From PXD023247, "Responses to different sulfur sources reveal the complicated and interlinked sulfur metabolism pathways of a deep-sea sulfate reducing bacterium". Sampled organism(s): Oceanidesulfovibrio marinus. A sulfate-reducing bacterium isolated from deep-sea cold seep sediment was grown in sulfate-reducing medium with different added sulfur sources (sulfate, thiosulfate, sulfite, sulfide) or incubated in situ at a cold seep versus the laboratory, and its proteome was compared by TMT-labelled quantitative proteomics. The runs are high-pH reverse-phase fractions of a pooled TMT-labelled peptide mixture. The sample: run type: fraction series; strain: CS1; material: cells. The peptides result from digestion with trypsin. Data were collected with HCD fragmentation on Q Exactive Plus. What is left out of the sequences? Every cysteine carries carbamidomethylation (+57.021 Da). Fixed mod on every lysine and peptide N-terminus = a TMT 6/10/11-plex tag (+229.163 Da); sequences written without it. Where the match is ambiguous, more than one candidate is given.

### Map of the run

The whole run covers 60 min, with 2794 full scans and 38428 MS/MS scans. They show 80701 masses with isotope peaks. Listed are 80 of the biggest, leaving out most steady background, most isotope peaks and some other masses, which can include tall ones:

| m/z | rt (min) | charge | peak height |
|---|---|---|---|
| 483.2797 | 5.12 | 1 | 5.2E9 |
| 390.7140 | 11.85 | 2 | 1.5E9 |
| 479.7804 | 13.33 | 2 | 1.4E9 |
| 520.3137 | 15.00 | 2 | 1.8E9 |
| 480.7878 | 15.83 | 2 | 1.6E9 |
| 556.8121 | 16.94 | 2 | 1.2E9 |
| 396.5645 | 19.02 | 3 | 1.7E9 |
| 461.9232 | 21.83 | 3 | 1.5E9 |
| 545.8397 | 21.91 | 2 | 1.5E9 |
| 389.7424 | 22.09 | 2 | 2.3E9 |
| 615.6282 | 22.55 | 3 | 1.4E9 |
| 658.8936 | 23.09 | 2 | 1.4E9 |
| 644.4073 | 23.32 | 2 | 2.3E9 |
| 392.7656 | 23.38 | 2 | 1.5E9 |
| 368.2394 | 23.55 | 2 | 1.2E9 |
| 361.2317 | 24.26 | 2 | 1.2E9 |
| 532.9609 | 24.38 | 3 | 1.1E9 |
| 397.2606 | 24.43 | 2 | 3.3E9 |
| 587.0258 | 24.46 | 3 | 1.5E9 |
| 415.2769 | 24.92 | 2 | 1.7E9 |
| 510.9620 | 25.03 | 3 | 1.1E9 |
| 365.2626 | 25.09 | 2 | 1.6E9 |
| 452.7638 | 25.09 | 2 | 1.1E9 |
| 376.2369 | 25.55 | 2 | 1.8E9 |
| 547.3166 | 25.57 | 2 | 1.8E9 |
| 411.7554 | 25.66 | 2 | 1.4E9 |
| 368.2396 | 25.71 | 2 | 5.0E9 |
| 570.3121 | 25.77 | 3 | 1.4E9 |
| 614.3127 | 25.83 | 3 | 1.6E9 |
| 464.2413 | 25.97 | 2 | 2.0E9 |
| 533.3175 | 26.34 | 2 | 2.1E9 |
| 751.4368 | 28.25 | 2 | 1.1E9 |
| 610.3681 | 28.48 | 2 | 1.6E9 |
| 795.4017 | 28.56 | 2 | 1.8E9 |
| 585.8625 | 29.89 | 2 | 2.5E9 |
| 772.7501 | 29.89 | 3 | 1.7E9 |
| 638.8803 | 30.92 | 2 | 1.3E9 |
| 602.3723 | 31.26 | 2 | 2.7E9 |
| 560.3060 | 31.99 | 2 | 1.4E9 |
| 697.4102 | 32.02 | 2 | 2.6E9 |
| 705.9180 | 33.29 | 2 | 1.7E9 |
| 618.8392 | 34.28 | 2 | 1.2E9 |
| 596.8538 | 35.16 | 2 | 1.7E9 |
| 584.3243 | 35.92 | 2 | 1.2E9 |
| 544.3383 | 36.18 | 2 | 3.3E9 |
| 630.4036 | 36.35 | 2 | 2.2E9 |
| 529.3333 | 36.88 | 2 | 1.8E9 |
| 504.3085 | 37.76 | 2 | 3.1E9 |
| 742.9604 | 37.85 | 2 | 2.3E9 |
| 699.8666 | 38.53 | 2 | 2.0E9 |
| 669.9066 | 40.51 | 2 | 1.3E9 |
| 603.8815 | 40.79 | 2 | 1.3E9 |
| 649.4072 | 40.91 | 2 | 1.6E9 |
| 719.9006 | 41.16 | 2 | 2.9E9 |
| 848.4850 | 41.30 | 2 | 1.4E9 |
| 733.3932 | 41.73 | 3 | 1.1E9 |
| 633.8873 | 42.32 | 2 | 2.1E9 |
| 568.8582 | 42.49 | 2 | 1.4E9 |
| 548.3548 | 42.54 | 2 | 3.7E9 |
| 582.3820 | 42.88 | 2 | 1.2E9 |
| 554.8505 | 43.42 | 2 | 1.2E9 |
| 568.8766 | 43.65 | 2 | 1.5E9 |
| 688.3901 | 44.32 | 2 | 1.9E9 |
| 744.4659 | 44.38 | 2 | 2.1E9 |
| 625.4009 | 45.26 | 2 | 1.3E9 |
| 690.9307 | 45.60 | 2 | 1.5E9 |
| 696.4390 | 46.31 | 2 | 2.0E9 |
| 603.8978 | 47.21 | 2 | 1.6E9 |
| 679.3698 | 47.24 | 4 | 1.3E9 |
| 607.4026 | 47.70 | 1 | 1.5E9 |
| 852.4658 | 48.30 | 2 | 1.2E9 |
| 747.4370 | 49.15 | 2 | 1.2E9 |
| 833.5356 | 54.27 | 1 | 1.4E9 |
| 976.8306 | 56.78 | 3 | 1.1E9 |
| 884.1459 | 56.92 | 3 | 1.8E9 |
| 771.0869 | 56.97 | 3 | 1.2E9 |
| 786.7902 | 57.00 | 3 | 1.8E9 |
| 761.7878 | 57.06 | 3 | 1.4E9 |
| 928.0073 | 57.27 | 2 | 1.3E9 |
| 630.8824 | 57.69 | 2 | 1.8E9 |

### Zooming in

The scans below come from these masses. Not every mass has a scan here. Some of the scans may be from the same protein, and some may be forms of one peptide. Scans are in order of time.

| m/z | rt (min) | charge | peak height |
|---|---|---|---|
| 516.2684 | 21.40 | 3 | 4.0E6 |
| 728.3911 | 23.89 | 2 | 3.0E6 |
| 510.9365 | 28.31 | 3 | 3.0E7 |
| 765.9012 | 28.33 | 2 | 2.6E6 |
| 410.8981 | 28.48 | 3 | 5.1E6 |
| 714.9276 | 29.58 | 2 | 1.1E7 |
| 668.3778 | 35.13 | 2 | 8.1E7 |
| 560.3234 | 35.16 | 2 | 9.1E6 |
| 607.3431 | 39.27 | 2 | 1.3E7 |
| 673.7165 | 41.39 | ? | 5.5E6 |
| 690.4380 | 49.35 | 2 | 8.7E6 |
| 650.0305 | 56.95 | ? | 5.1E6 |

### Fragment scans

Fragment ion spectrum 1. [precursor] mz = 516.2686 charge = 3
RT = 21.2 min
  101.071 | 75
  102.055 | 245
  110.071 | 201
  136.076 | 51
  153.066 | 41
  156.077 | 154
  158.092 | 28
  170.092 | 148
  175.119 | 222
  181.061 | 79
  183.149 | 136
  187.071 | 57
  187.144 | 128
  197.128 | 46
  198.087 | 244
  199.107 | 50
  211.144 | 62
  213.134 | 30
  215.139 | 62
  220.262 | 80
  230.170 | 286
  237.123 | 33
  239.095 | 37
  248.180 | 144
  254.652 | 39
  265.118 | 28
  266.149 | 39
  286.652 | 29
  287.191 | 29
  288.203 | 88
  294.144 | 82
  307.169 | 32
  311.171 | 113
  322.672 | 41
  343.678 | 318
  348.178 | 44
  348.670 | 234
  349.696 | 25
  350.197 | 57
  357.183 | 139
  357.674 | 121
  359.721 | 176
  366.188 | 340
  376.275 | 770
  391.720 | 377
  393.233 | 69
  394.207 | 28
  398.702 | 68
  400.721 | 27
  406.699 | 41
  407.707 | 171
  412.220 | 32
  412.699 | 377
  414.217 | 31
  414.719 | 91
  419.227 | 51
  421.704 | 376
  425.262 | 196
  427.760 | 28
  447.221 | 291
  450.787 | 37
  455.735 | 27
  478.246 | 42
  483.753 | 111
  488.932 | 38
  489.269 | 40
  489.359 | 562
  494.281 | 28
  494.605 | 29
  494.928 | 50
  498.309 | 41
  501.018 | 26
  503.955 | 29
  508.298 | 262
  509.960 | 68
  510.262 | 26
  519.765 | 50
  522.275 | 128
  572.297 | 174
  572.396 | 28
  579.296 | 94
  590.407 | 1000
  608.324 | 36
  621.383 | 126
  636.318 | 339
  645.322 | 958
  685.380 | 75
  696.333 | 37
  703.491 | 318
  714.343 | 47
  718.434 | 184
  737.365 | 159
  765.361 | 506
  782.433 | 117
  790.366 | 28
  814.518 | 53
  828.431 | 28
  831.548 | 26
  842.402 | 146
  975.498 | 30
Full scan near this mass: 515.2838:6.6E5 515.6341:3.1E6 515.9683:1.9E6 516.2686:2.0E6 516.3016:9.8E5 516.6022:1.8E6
Annotation:
102.055: imm(E)
110.071: imm(H)
136.076: imm(Y)
158.092: y1-NH3
175.119: y1
213.134: y3 2+
230.170: intact tag
254.652: y4-CH4SO 2+
286.652: y4 2+
288.203: y2
359.721: y6-CH4SO 2+
391.720: y6 2+
393.233: b1
425.262: y3
494.281: a2
508.298: y4-CH4SO
510.262: prec-H2O 3+
522.275: b2
572.297: y4
579.296: b3
608.324: a4
621.383: y5-CH4SO
636.318: b4
685.380: y5
718.434: y6-CH4SO
737.365: a5
765.361: b5
782.433: y6
975.498: b7
Top hit: YEGGEPLM[+15.9949]HIR (99%)

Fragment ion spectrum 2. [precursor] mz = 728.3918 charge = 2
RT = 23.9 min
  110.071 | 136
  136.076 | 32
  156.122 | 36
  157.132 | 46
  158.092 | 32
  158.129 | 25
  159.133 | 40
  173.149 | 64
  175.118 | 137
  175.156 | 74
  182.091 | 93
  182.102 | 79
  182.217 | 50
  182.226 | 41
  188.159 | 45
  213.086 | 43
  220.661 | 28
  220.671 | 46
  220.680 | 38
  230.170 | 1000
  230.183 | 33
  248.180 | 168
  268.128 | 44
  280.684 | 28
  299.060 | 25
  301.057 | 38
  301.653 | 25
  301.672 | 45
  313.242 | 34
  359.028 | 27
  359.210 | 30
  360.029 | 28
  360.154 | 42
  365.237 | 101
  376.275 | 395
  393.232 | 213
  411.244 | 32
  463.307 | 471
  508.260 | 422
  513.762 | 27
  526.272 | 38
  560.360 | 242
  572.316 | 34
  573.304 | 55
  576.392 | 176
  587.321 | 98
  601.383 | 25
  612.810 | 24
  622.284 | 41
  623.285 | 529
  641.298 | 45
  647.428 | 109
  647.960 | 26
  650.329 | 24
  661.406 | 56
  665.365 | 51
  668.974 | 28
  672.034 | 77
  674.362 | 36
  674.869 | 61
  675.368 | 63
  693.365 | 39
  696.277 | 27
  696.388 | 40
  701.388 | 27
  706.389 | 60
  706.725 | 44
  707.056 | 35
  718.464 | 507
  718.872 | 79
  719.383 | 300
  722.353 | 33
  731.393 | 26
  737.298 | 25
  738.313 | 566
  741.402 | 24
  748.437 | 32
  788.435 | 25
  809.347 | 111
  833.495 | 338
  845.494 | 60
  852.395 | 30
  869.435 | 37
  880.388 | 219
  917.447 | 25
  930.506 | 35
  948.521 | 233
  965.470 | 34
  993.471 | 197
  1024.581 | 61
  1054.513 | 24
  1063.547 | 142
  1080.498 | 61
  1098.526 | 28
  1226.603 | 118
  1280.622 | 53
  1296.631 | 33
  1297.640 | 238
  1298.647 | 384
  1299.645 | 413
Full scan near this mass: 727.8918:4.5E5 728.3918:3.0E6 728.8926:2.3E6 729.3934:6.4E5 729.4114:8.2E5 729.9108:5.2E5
Annotation:
136.076: imm(Y)
230.170: intact tag
365.237: a1
376.275: y1
393.232: b1
463.307: y2
508.260: b2
576.392: y3
623.285: b3
647.428: y4
718.464: y5
719.383: prec-H2O 2+
738.313: b4
809.347: b5
833.495: y6
852.395: a6
880.388: b6
930.506: y7-H2O
948.521: y7
965.470: a7
993.471: b7
1063.547: y8
1080.498: b8
Top hit: YDDDAAISK (99%)

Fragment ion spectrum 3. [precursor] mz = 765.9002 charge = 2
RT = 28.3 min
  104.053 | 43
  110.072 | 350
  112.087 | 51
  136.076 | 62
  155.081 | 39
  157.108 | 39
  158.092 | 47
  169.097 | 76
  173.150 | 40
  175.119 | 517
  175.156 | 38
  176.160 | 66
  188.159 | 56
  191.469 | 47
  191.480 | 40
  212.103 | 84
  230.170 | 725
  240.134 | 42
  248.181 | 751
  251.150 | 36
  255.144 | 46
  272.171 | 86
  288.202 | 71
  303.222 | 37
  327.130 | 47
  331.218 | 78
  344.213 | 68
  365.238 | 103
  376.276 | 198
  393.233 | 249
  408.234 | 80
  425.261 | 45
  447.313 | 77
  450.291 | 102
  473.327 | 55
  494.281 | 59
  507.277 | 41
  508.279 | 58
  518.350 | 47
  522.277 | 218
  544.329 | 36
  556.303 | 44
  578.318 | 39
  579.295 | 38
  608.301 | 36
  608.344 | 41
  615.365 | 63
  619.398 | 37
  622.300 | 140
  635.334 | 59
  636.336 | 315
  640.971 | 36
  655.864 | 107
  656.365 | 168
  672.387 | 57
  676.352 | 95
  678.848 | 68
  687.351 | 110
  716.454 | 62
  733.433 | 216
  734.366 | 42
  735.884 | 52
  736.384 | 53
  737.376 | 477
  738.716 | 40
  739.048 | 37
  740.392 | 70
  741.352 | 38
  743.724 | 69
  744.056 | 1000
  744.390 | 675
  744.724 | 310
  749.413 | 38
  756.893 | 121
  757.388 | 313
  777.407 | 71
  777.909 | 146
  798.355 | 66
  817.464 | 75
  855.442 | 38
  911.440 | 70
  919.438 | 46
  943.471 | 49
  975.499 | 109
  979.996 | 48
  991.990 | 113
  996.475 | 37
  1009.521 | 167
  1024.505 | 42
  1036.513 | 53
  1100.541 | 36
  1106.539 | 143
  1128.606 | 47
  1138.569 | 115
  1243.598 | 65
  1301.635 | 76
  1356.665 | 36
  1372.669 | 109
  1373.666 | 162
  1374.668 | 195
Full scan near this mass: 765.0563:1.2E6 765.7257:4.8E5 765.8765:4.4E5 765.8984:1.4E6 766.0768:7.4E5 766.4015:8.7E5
Compared with scan 1, the neutral mass is about 16.00 Da lighter. The peaks in common include scan 1's b1, b2, b3, b7, y1, y2 and y3. Shifted by that mass: that scan's y4 to 556.303.
Annotation:
104.053: imm(M)
110.072: imm(H)
112.087: imm(R-NH3)
136.076: imm(Y)
157.108: y1-H2O
158.092: y1-NH3
175.119: y1
230.170: intact tag
288.202: y2
365.238: a1
393.233: b1
408.234: y3-NH3
425.261: y3
494.281: a2
522.277: b2
556.303: y4
579.295: b3
622.300: b9 2+
678.848: b10 2+
749.413: y6-NH3
756.893: prec-H2O 2+
757.388: prec-NH3 2+
975.499: b7
1009.521: y9
1106.539: b8
1138.569: y10
1243.598: b9
Top hit: YEGGEPLMHIR (99%)

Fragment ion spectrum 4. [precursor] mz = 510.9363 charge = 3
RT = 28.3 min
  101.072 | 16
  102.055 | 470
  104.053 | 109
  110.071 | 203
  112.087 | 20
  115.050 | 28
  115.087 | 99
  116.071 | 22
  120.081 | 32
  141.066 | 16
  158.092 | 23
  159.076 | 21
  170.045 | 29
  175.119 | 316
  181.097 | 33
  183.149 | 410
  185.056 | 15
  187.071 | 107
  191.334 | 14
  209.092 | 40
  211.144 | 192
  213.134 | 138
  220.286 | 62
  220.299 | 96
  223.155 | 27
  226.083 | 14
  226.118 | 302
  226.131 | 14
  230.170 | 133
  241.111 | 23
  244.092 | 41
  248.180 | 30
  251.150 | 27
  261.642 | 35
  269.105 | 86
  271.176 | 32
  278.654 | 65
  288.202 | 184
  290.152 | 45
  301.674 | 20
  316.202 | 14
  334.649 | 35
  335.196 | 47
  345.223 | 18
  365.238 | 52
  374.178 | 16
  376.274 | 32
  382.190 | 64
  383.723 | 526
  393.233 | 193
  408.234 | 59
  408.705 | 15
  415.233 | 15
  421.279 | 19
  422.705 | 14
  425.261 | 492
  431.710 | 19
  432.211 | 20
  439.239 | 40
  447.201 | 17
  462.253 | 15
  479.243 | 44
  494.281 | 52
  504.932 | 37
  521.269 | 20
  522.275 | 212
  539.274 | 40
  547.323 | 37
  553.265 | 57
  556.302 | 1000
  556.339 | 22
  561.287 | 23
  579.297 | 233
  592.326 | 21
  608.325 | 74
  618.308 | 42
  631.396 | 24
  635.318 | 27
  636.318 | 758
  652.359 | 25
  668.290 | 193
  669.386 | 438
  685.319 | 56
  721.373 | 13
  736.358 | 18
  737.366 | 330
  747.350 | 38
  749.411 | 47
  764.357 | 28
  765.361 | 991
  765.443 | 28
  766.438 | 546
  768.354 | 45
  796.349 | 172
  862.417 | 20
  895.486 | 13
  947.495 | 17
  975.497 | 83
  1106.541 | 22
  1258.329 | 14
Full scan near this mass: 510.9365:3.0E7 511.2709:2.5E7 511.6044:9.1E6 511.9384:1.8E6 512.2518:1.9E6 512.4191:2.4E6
The same neutral mass as scan 3, in a different charge state and at about the same time. The peaks in common include that scan's b2, b3, b7, b8, y1, y2, y3 and y4.
Annotation:
102.055: imm(E)
104.053: imm(M)
110.071: imm(H)
112.087: imm(R-NH3)
115.050: int. GG
158.092: y1-NH3
159.076: int. EG-CO
175.119: y1
183.149: int. PL-CO
187.071: int. EG
211.144: int. PL
213.134: y3 2+
223.155: int. HI-CO
226.083: int. EGG-H2O
230.170: intact tag
241.111: int. MH-CO
244.092: int. EGG
251.150: int. HI
269.105: int. MH
271.176: y2-NH3
278.654: y4 2+
288.202: y2
335.196: y5 2+
365.238: a1
382.190: int. LMH
383.723: y6 2+
393.233: b1
408.234: y3-NH3
425.261: y3
439.239: y7-H2O 2+
479.243: int. PLMH
494.281: a2
504.932: prec-H2O 3+
522.275: b2
539.274: y4-NH3
556.302: y4
561.287: b3-H2O
579.297: b3
592.326: int. PLMHI
608.325: a4
618.308: b4-H2O
636.318: b4
652.359: y5-NH3
669.386: y5
737.366: a5
747.350: b5-H2O
749.411: y6-NH3
765.361: b5
766.438: y6
862.417: b6
895.486: y7
975.497: b7
1106.541: b8
Top hit: YEGGEPLMHIR (99%)

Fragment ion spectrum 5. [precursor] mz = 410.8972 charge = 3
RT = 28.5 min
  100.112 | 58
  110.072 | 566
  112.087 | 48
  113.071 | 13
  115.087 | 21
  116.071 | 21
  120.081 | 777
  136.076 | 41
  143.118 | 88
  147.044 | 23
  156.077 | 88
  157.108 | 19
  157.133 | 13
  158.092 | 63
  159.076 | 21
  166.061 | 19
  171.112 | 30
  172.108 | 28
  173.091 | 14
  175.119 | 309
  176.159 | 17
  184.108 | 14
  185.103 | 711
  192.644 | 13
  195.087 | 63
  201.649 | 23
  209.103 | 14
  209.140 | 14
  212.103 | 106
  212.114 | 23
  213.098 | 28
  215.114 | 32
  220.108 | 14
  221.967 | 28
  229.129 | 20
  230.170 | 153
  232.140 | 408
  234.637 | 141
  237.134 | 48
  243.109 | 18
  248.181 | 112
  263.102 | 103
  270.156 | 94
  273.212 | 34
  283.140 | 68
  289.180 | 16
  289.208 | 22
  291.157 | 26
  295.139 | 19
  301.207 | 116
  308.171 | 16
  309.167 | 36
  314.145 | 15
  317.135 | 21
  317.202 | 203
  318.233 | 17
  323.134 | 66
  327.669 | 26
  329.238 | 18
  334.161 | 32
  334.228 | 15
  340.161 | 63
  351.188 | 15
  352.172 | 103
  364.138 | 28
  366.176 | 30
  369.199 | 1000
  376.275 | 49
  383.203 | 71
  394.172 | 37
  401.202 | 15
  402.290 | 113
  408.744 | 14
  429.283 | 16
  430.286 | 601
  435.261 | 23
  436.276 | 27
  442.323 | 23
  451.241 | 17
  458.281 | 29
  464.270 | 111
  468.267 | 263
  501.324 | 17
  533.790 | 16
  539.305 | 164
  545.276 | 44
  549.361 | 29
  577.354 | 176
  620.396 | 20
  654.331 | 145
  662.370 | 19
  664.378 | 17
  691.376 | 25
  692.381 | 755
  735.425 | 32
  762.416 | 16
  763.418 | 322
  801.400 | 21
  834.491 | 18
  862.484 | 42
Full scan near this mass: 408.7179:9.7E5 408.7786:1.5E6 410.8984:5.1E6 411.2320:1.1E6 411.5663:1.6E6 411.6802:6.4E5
Annotation:
110.072: imm(H)
112.087: imm(R-NH3)
120.081: imm(F)
143.118: int. AV-CO
157.108: y1-H2O
158.092: y1-NH3
171.112: int. AV
175.119: y1
185.103: y3 2+
195.087: int. HG
209.140: int. VH-CO
215.114: y2-NH3
230.170: intact tag
232.140: y2
234.637: y4 2+
237.134: int. VH
263.102: int. FD
270.156: y5 2+
289.208: a1
308.171: int. AVH
317.202: b1
327.669: y6 2+
351.188: y3-H2O
352.172: y3-NH3
369.199: y3
401.202: y7 2+
402.290: a2
430.286: b2
451.241: y4-NH3
468.267: y4
539.305: y5
549.361: a3
577.354: b3
654.331: y6
692.381: b4
735.425: a5
763.418: b5
801.400: y7
834.491: a6
862.484: b6
Top hit: SIFDAVHGR (99%)

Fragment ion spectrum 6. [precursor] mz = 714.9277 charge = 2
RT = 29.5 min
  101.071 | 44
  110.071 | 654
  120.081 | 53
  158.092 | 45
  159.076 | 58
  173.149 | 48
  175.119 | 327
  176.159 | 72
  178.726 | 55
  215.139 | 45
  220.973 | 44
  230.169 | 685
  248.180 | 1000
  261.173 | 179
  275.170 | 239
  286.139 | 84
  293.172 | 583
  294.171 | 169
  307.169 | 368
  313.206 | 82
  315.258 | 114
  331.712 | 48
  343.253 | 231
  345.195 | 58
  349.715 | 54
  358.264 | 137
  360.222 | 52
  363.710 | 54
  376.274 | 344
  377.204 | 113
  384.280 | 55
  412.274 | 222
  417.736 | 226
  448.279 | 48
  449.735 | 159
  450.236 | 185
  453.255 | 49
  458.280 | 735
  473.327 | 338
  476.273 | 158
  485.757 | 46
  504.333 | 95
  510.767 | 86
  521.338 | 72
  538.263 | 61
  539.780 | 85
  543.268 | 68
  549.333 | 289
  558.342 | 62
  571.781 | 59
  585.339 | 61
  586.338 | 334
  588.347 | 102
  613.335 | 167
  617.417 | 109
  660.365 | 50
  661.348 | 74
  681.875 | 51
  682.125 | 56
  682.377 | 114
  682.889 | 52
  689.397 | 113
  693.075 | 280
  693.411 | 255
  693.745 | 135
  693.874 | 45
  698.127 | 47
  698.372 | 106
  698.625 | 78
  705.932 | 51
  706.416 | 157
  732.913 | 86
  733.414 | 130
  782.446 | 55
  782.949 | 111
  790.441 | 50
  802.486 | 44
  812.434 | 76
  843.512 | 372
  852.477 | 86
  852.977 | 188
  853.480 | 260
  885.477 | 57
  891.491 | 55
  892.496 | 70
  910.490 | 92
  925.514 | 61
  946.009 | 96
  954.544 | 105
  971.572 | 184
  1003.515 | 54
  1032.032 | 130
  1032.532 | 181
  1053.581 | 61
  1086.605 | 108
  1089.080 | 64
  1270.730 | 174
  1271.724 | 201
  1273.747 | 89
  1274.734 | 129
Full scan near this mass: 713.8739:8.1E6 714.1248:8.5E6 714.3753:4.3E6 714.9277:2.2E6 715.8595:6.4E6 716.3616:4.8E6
Annotation:
101.071: imm(Q)
230.169: intact tag
315.258: a1
343.253: b1
358.264: y1-H2O
376.274: y1
458.280: b2
504.333: y2
558.342: a3
586.338: b3
617.417: y3
706.416: prec-NH3 2+
812.434: b5
843.512: y5
925.514: b6
954.544: y6-NH3
971.572: y6
1053.581: b7
1086.605: y7
Top hit: LDQPELQK (99%)

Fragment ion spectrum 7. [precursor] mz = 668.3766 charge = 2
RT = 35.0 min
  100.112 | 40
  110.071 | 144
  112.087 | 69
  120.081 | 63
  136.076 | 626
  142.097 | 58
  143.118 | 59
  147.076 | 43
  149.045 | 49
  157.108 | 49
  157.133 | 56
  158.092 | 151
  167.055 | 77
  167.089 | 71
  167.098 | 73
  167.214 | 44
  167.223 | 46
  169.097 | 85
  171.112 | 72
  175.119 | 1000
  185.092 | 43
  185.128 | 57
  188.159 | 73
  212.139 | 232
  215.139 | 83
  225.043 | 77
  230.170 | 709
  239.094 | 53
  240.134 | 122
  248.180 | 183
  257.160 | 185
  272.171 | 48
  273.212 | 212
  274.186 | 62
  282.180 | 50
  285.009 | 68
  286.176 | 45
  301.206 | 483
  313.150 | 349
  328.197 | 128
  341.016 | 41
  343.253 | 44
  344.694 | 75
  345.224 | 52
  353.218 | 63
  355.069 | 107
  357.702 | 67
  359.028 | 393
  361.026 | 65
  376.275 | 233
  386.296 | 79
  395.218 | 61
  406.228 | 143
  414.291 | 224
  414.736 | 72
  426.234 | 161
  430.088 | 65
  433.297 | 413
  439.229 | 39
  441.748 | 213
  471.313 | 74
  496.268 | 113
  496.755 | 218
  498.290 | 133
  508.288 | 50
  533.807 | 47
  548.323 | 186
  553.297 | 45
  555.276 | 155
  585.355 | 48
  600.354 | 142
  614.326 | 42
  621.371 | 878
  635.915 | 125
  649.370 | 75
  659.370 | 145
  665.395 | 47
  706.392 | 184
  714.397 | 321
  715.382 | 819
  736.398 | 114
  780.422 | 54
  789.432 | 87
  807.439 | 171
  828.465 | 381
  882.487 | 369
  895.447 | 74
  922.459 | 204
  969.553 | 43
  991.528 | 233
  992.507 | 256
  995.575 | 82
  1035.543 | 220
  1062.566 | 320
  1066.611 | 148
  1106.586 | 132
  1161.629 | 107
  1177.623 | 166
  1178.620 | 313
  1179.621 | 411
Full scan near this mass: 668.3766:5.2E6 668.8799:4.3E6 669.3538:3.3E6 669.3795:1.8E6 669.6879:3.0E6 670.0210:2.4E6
Annotation:
112.087: imm(R-NH3)
136.076: imm(Y)
143.118: int. LG-CO
157.108: y1-H2O
158.092: y1-NH3
171.112: int. LG
175.119: y1
230.170: intact tag
257.160: y2-NH3
273.212: a1
274.186: y2
301.206: b1
328.197: y3-NH3
345.224: y3
386.296: a2
414.291: b2
471.313: b3
508.288: y4
600.354: b4
621.371: y5
659.370: prec-H2O 2+
715.382: b5
736.398: y6
828.465: b6
922.459: y8
991.528: b7
1035.543: y9
1062.566: b8
1161.629: b9
Top hit: ALGEDLYAVR (99%)

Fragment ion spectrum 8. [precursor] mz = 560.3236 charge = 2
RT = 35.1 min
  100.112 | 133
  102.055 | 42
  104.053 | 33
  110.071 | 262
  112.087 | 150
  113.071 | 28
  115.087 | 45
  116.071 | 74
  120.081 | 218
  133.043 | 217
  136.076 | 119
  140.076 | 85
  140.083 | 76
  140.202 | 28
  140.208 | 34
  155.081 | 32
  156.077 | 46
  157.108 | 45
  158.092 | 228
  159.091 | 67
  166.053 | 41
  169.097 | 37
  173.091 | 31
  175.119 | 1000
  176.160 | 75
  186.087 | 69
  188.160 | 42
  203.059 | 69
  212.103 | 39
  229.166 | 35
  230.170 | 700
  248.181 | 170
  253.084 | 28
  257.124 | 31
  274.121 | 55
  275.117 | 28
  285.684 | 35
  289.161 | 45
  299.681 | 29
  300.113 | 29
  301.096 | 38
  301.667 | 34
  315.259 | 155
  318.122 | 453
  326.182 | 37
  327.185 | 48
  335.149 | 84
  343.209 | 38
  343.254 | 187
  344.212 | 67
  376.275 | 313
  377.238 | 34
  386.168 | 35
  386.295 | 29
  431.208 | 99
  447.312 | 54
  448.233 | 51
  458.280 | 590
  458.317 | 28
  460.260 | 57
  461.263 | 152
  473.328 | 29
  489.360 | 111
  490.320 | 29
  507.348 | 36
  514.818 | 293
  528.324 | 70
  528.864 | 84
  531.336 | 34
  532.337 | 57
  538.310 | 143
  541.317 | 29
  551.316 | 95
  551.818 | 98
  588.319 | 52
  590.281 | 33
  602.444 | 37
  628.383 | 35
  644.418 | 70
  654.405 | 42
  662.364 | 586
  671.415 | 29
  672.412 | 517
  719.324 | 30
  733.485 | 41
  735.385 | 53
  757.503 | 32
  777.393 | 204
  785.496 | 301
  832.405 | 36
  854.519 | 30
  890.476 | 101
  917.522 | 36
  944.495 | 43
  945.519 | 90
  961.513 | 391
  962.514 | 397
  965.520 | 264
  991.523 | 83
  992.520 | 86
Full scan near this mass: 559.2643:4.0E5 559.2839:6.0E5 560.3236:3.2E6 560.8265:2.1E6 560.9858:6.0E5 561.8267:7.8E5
Annotation:
112.087: imm(R-NH3)
133.043: imm(C(cam))
157.108: y1-H2O
158.092: y1-NH3
175.119: y1
230.170: intact tag
274.121: int. IC
315.259: a1
318.122: y2-NH3
335.149: y2
343.254: b1
431.208: y3-NH3
448.233: y3
458.280: b2
531.336: a3
541.317: b3-H2O
551.316: prec-H2O 2+
551.818: prec-H2O 2+ iso1
644.418: a4
654.405: b4-H2O
662.364: y5
672.412: b4
757.503: a5
777.393: y6
785.496: b5
945.519: b6
Top hit: LDTIICR (50%)

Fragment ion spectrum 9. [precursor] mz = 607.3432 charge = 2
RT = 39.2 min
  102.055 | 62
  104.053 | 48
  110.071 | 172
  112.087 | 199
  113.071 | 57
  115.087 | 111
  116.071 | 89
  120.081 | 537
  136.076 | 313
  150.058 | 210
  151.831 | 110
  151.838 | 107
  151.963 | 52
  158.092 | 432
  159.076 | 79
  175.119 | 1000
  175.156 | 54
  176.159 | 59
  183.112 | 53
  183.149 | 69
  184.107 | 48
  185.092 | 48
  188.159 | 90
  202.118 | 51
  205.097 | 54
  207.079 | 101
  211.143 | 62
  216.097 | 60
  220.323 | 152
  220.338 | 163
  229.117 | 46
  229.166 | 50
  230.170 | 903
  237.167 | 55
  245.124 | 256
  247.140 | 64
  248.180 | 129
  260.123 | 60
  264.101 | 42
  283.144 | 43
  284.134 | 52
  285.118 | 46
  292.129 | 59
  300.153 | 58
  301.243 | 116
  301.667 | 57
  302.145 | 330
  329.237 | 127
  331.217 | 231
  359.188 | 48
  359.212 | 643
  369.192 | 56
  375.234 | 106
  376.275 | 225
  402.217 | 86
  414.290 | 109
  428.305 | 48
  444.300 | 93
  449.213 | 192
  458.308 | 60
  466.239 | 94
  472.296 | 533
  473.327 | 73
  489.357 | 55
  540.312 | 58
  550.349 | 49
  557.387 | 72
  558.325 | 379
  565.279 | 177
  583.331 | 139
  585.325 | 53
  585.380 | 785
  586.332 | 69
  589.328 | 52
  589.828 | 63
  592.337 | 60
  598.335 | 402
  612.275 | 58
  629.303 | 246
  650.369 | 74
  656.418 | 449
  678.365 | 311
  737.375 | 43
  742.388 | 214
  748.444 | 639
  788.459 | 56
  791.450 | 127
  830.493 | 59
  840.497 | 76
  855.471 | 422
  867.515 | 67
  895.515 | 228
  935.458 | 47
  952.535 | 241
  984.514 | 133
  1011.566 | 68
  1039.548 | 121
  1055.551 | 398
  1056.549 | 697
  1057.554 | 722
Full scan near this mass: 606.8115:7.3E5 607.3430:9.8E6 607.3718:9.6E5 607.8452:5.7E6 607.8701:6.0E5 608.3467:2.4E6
Annotation:
102.055: imm(E)
112.087: imm(R-NH3)
120.081: imm(F)
136.076: imm(Y)
158.092: y1-NH3
175.119: y1
205.097: int. FG
230.170: intact tag
245.124: y2-NH3
292.129: int. FGS
302.145: y3-NH3
331.217: a1
359.212: b1
444.300: a2
449.213: y4-NH3
466.239: y4
472.296: b2
557.387: a3
585.380: b3
598.335: prec-H2O 2+
612.275: y5-NH3
629.303: y5
742.388: y6
748.444: b4
855.471: y7
867.515: a5
895.515: b5
952.535: b6
Top hit: ELIYFGSR (99%)

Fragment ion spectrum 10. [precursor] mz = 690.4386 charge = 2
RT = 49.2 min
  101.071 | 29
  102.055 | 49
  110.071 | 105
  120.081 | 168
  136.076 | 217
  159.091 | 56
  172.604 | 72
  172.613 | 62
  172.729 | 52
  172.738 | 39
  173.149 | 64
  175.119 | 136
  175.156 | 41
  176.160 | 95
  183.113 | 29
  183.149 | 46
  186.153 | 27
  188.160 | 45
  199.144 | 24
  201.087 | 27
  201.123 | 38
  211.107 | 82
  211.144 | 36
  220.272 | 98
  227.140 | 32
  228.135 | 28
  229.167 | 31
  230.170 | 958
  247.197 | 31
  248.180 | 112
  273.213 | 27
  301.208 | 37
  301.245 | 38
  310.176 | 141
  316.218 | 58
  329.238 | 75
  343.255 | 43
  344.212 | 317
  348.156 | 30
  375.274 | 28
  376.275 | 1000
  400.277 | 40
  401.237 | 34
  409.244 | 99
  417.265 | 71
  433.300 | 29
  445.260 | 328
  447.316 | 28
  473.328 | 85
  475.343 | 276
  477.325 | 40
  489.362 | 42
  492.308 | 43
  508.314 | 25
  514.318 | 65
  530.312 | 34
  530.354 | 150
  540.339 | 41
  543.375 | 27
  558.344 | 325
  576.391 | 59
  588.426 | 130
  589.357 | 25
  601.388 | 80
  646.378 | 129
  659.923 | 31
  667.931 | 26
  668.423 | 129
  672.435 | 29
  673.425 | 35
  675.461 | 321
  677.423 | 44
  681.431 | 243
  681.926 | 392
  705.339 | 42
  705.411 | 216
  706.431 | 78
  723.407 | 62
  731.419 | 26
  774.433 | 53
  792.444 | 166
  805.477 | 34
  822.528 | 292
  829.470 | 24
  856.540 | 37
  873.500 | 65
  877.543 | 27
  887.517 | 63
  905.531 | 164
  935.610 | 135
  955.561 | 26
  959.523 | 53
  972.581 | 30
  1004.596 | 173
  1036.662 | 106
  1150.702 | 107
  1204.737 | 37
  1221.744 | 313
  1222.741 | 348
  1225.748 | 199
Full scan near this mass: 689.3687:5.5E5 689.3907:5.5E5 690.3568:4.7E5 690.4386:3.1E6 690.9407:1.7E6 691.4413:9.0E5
Annotation:
120.081: imm(F)
183.113: int. SL-H2O
201.123: int. SL
230.170: intact tag
316.218: a1
344.212: b1
376.275: y1
417.265: a2
445.260: b2
475.343: y2
530.354: a3
540.339: b3-H2O
558.344: b3
588.426: y3
675.461: y4
681.431: prec-H2O 2+
681.926: prec-NH3 2+
705.411: b4
774.433: b5-H2O
792.444: b5
822.528: y5
887.517: b6-H2O
905.531: b6
935.610: y6
1004.596: b7
1036.662: y7
Top hit: NTLFSLVK (99%)

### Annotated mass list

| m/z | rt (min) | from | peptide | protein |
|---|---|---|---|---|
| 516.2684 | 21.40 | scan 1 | YEGGEPLM[+15.9949]HIR | Nicotinate phosphoribosyltransferase (A0A6P1ZCP4) |
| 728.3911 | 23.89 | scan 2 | YDDDAAISK | Nicotinate phosphoribosyltransferase (A0A6P1ZCP4) |
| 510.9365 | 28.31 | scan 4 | YEGGEPLMHIR | Nicotinate phosphoribosyltransferase (A0A6P1ZCP4) |
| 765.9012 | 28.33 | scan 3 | YEGGEPLMHIR | Nicotinate phosphoribosyltransferase (A0A6P1ZCP4) |
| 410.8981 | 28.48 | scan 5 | SIFDAVHGR | protein-glutamate O-methyltransferase (A0ABX6NM43) |
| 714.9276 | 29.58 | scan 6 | LDQPELQK | protein-glutamate O-methyltransferase (A0ABX6NM43) |
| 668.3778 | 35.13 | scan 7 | ALGEDLYAVR | Nicotinate phosphoribosyltransferase (A0A6P1ZCP4) |
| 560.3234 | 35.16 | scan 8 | LDTIICR (only a guess) | protein-glutamate O-methyltransferase (A0ABX6NM43), if the peptide is right |
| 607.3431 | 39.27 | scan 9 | ELIYFGSR | Nicotinate phosphoribosyltransferase (A0A6P1ZCP4) |
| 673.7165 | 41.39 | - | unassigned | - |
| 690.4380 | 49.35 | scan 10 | NTLFSLVK | protein-glutamate O-methyltransferase (A0ABX6NM43) |
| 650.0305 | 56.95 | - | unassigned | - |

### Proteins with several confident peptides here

- Scans 1, 2, 3, 4, 7 and 9: 4 peptides of Nicotinate phosphoribosyltransferase (DQK91_17175, A0A6P1ZCP4). These scans cover residues 80-90, 140-147, 151-159 and 242-251 of its 373 residues.
- Scans 5, 6 and 10: 3 peptides of protein-glutamate O-methyltransferase (E8L03_18395, A0ABX6NM43). These scans cover residues 227-234 and 911-927 of its 1007 residues. Scan 8 may belong here too.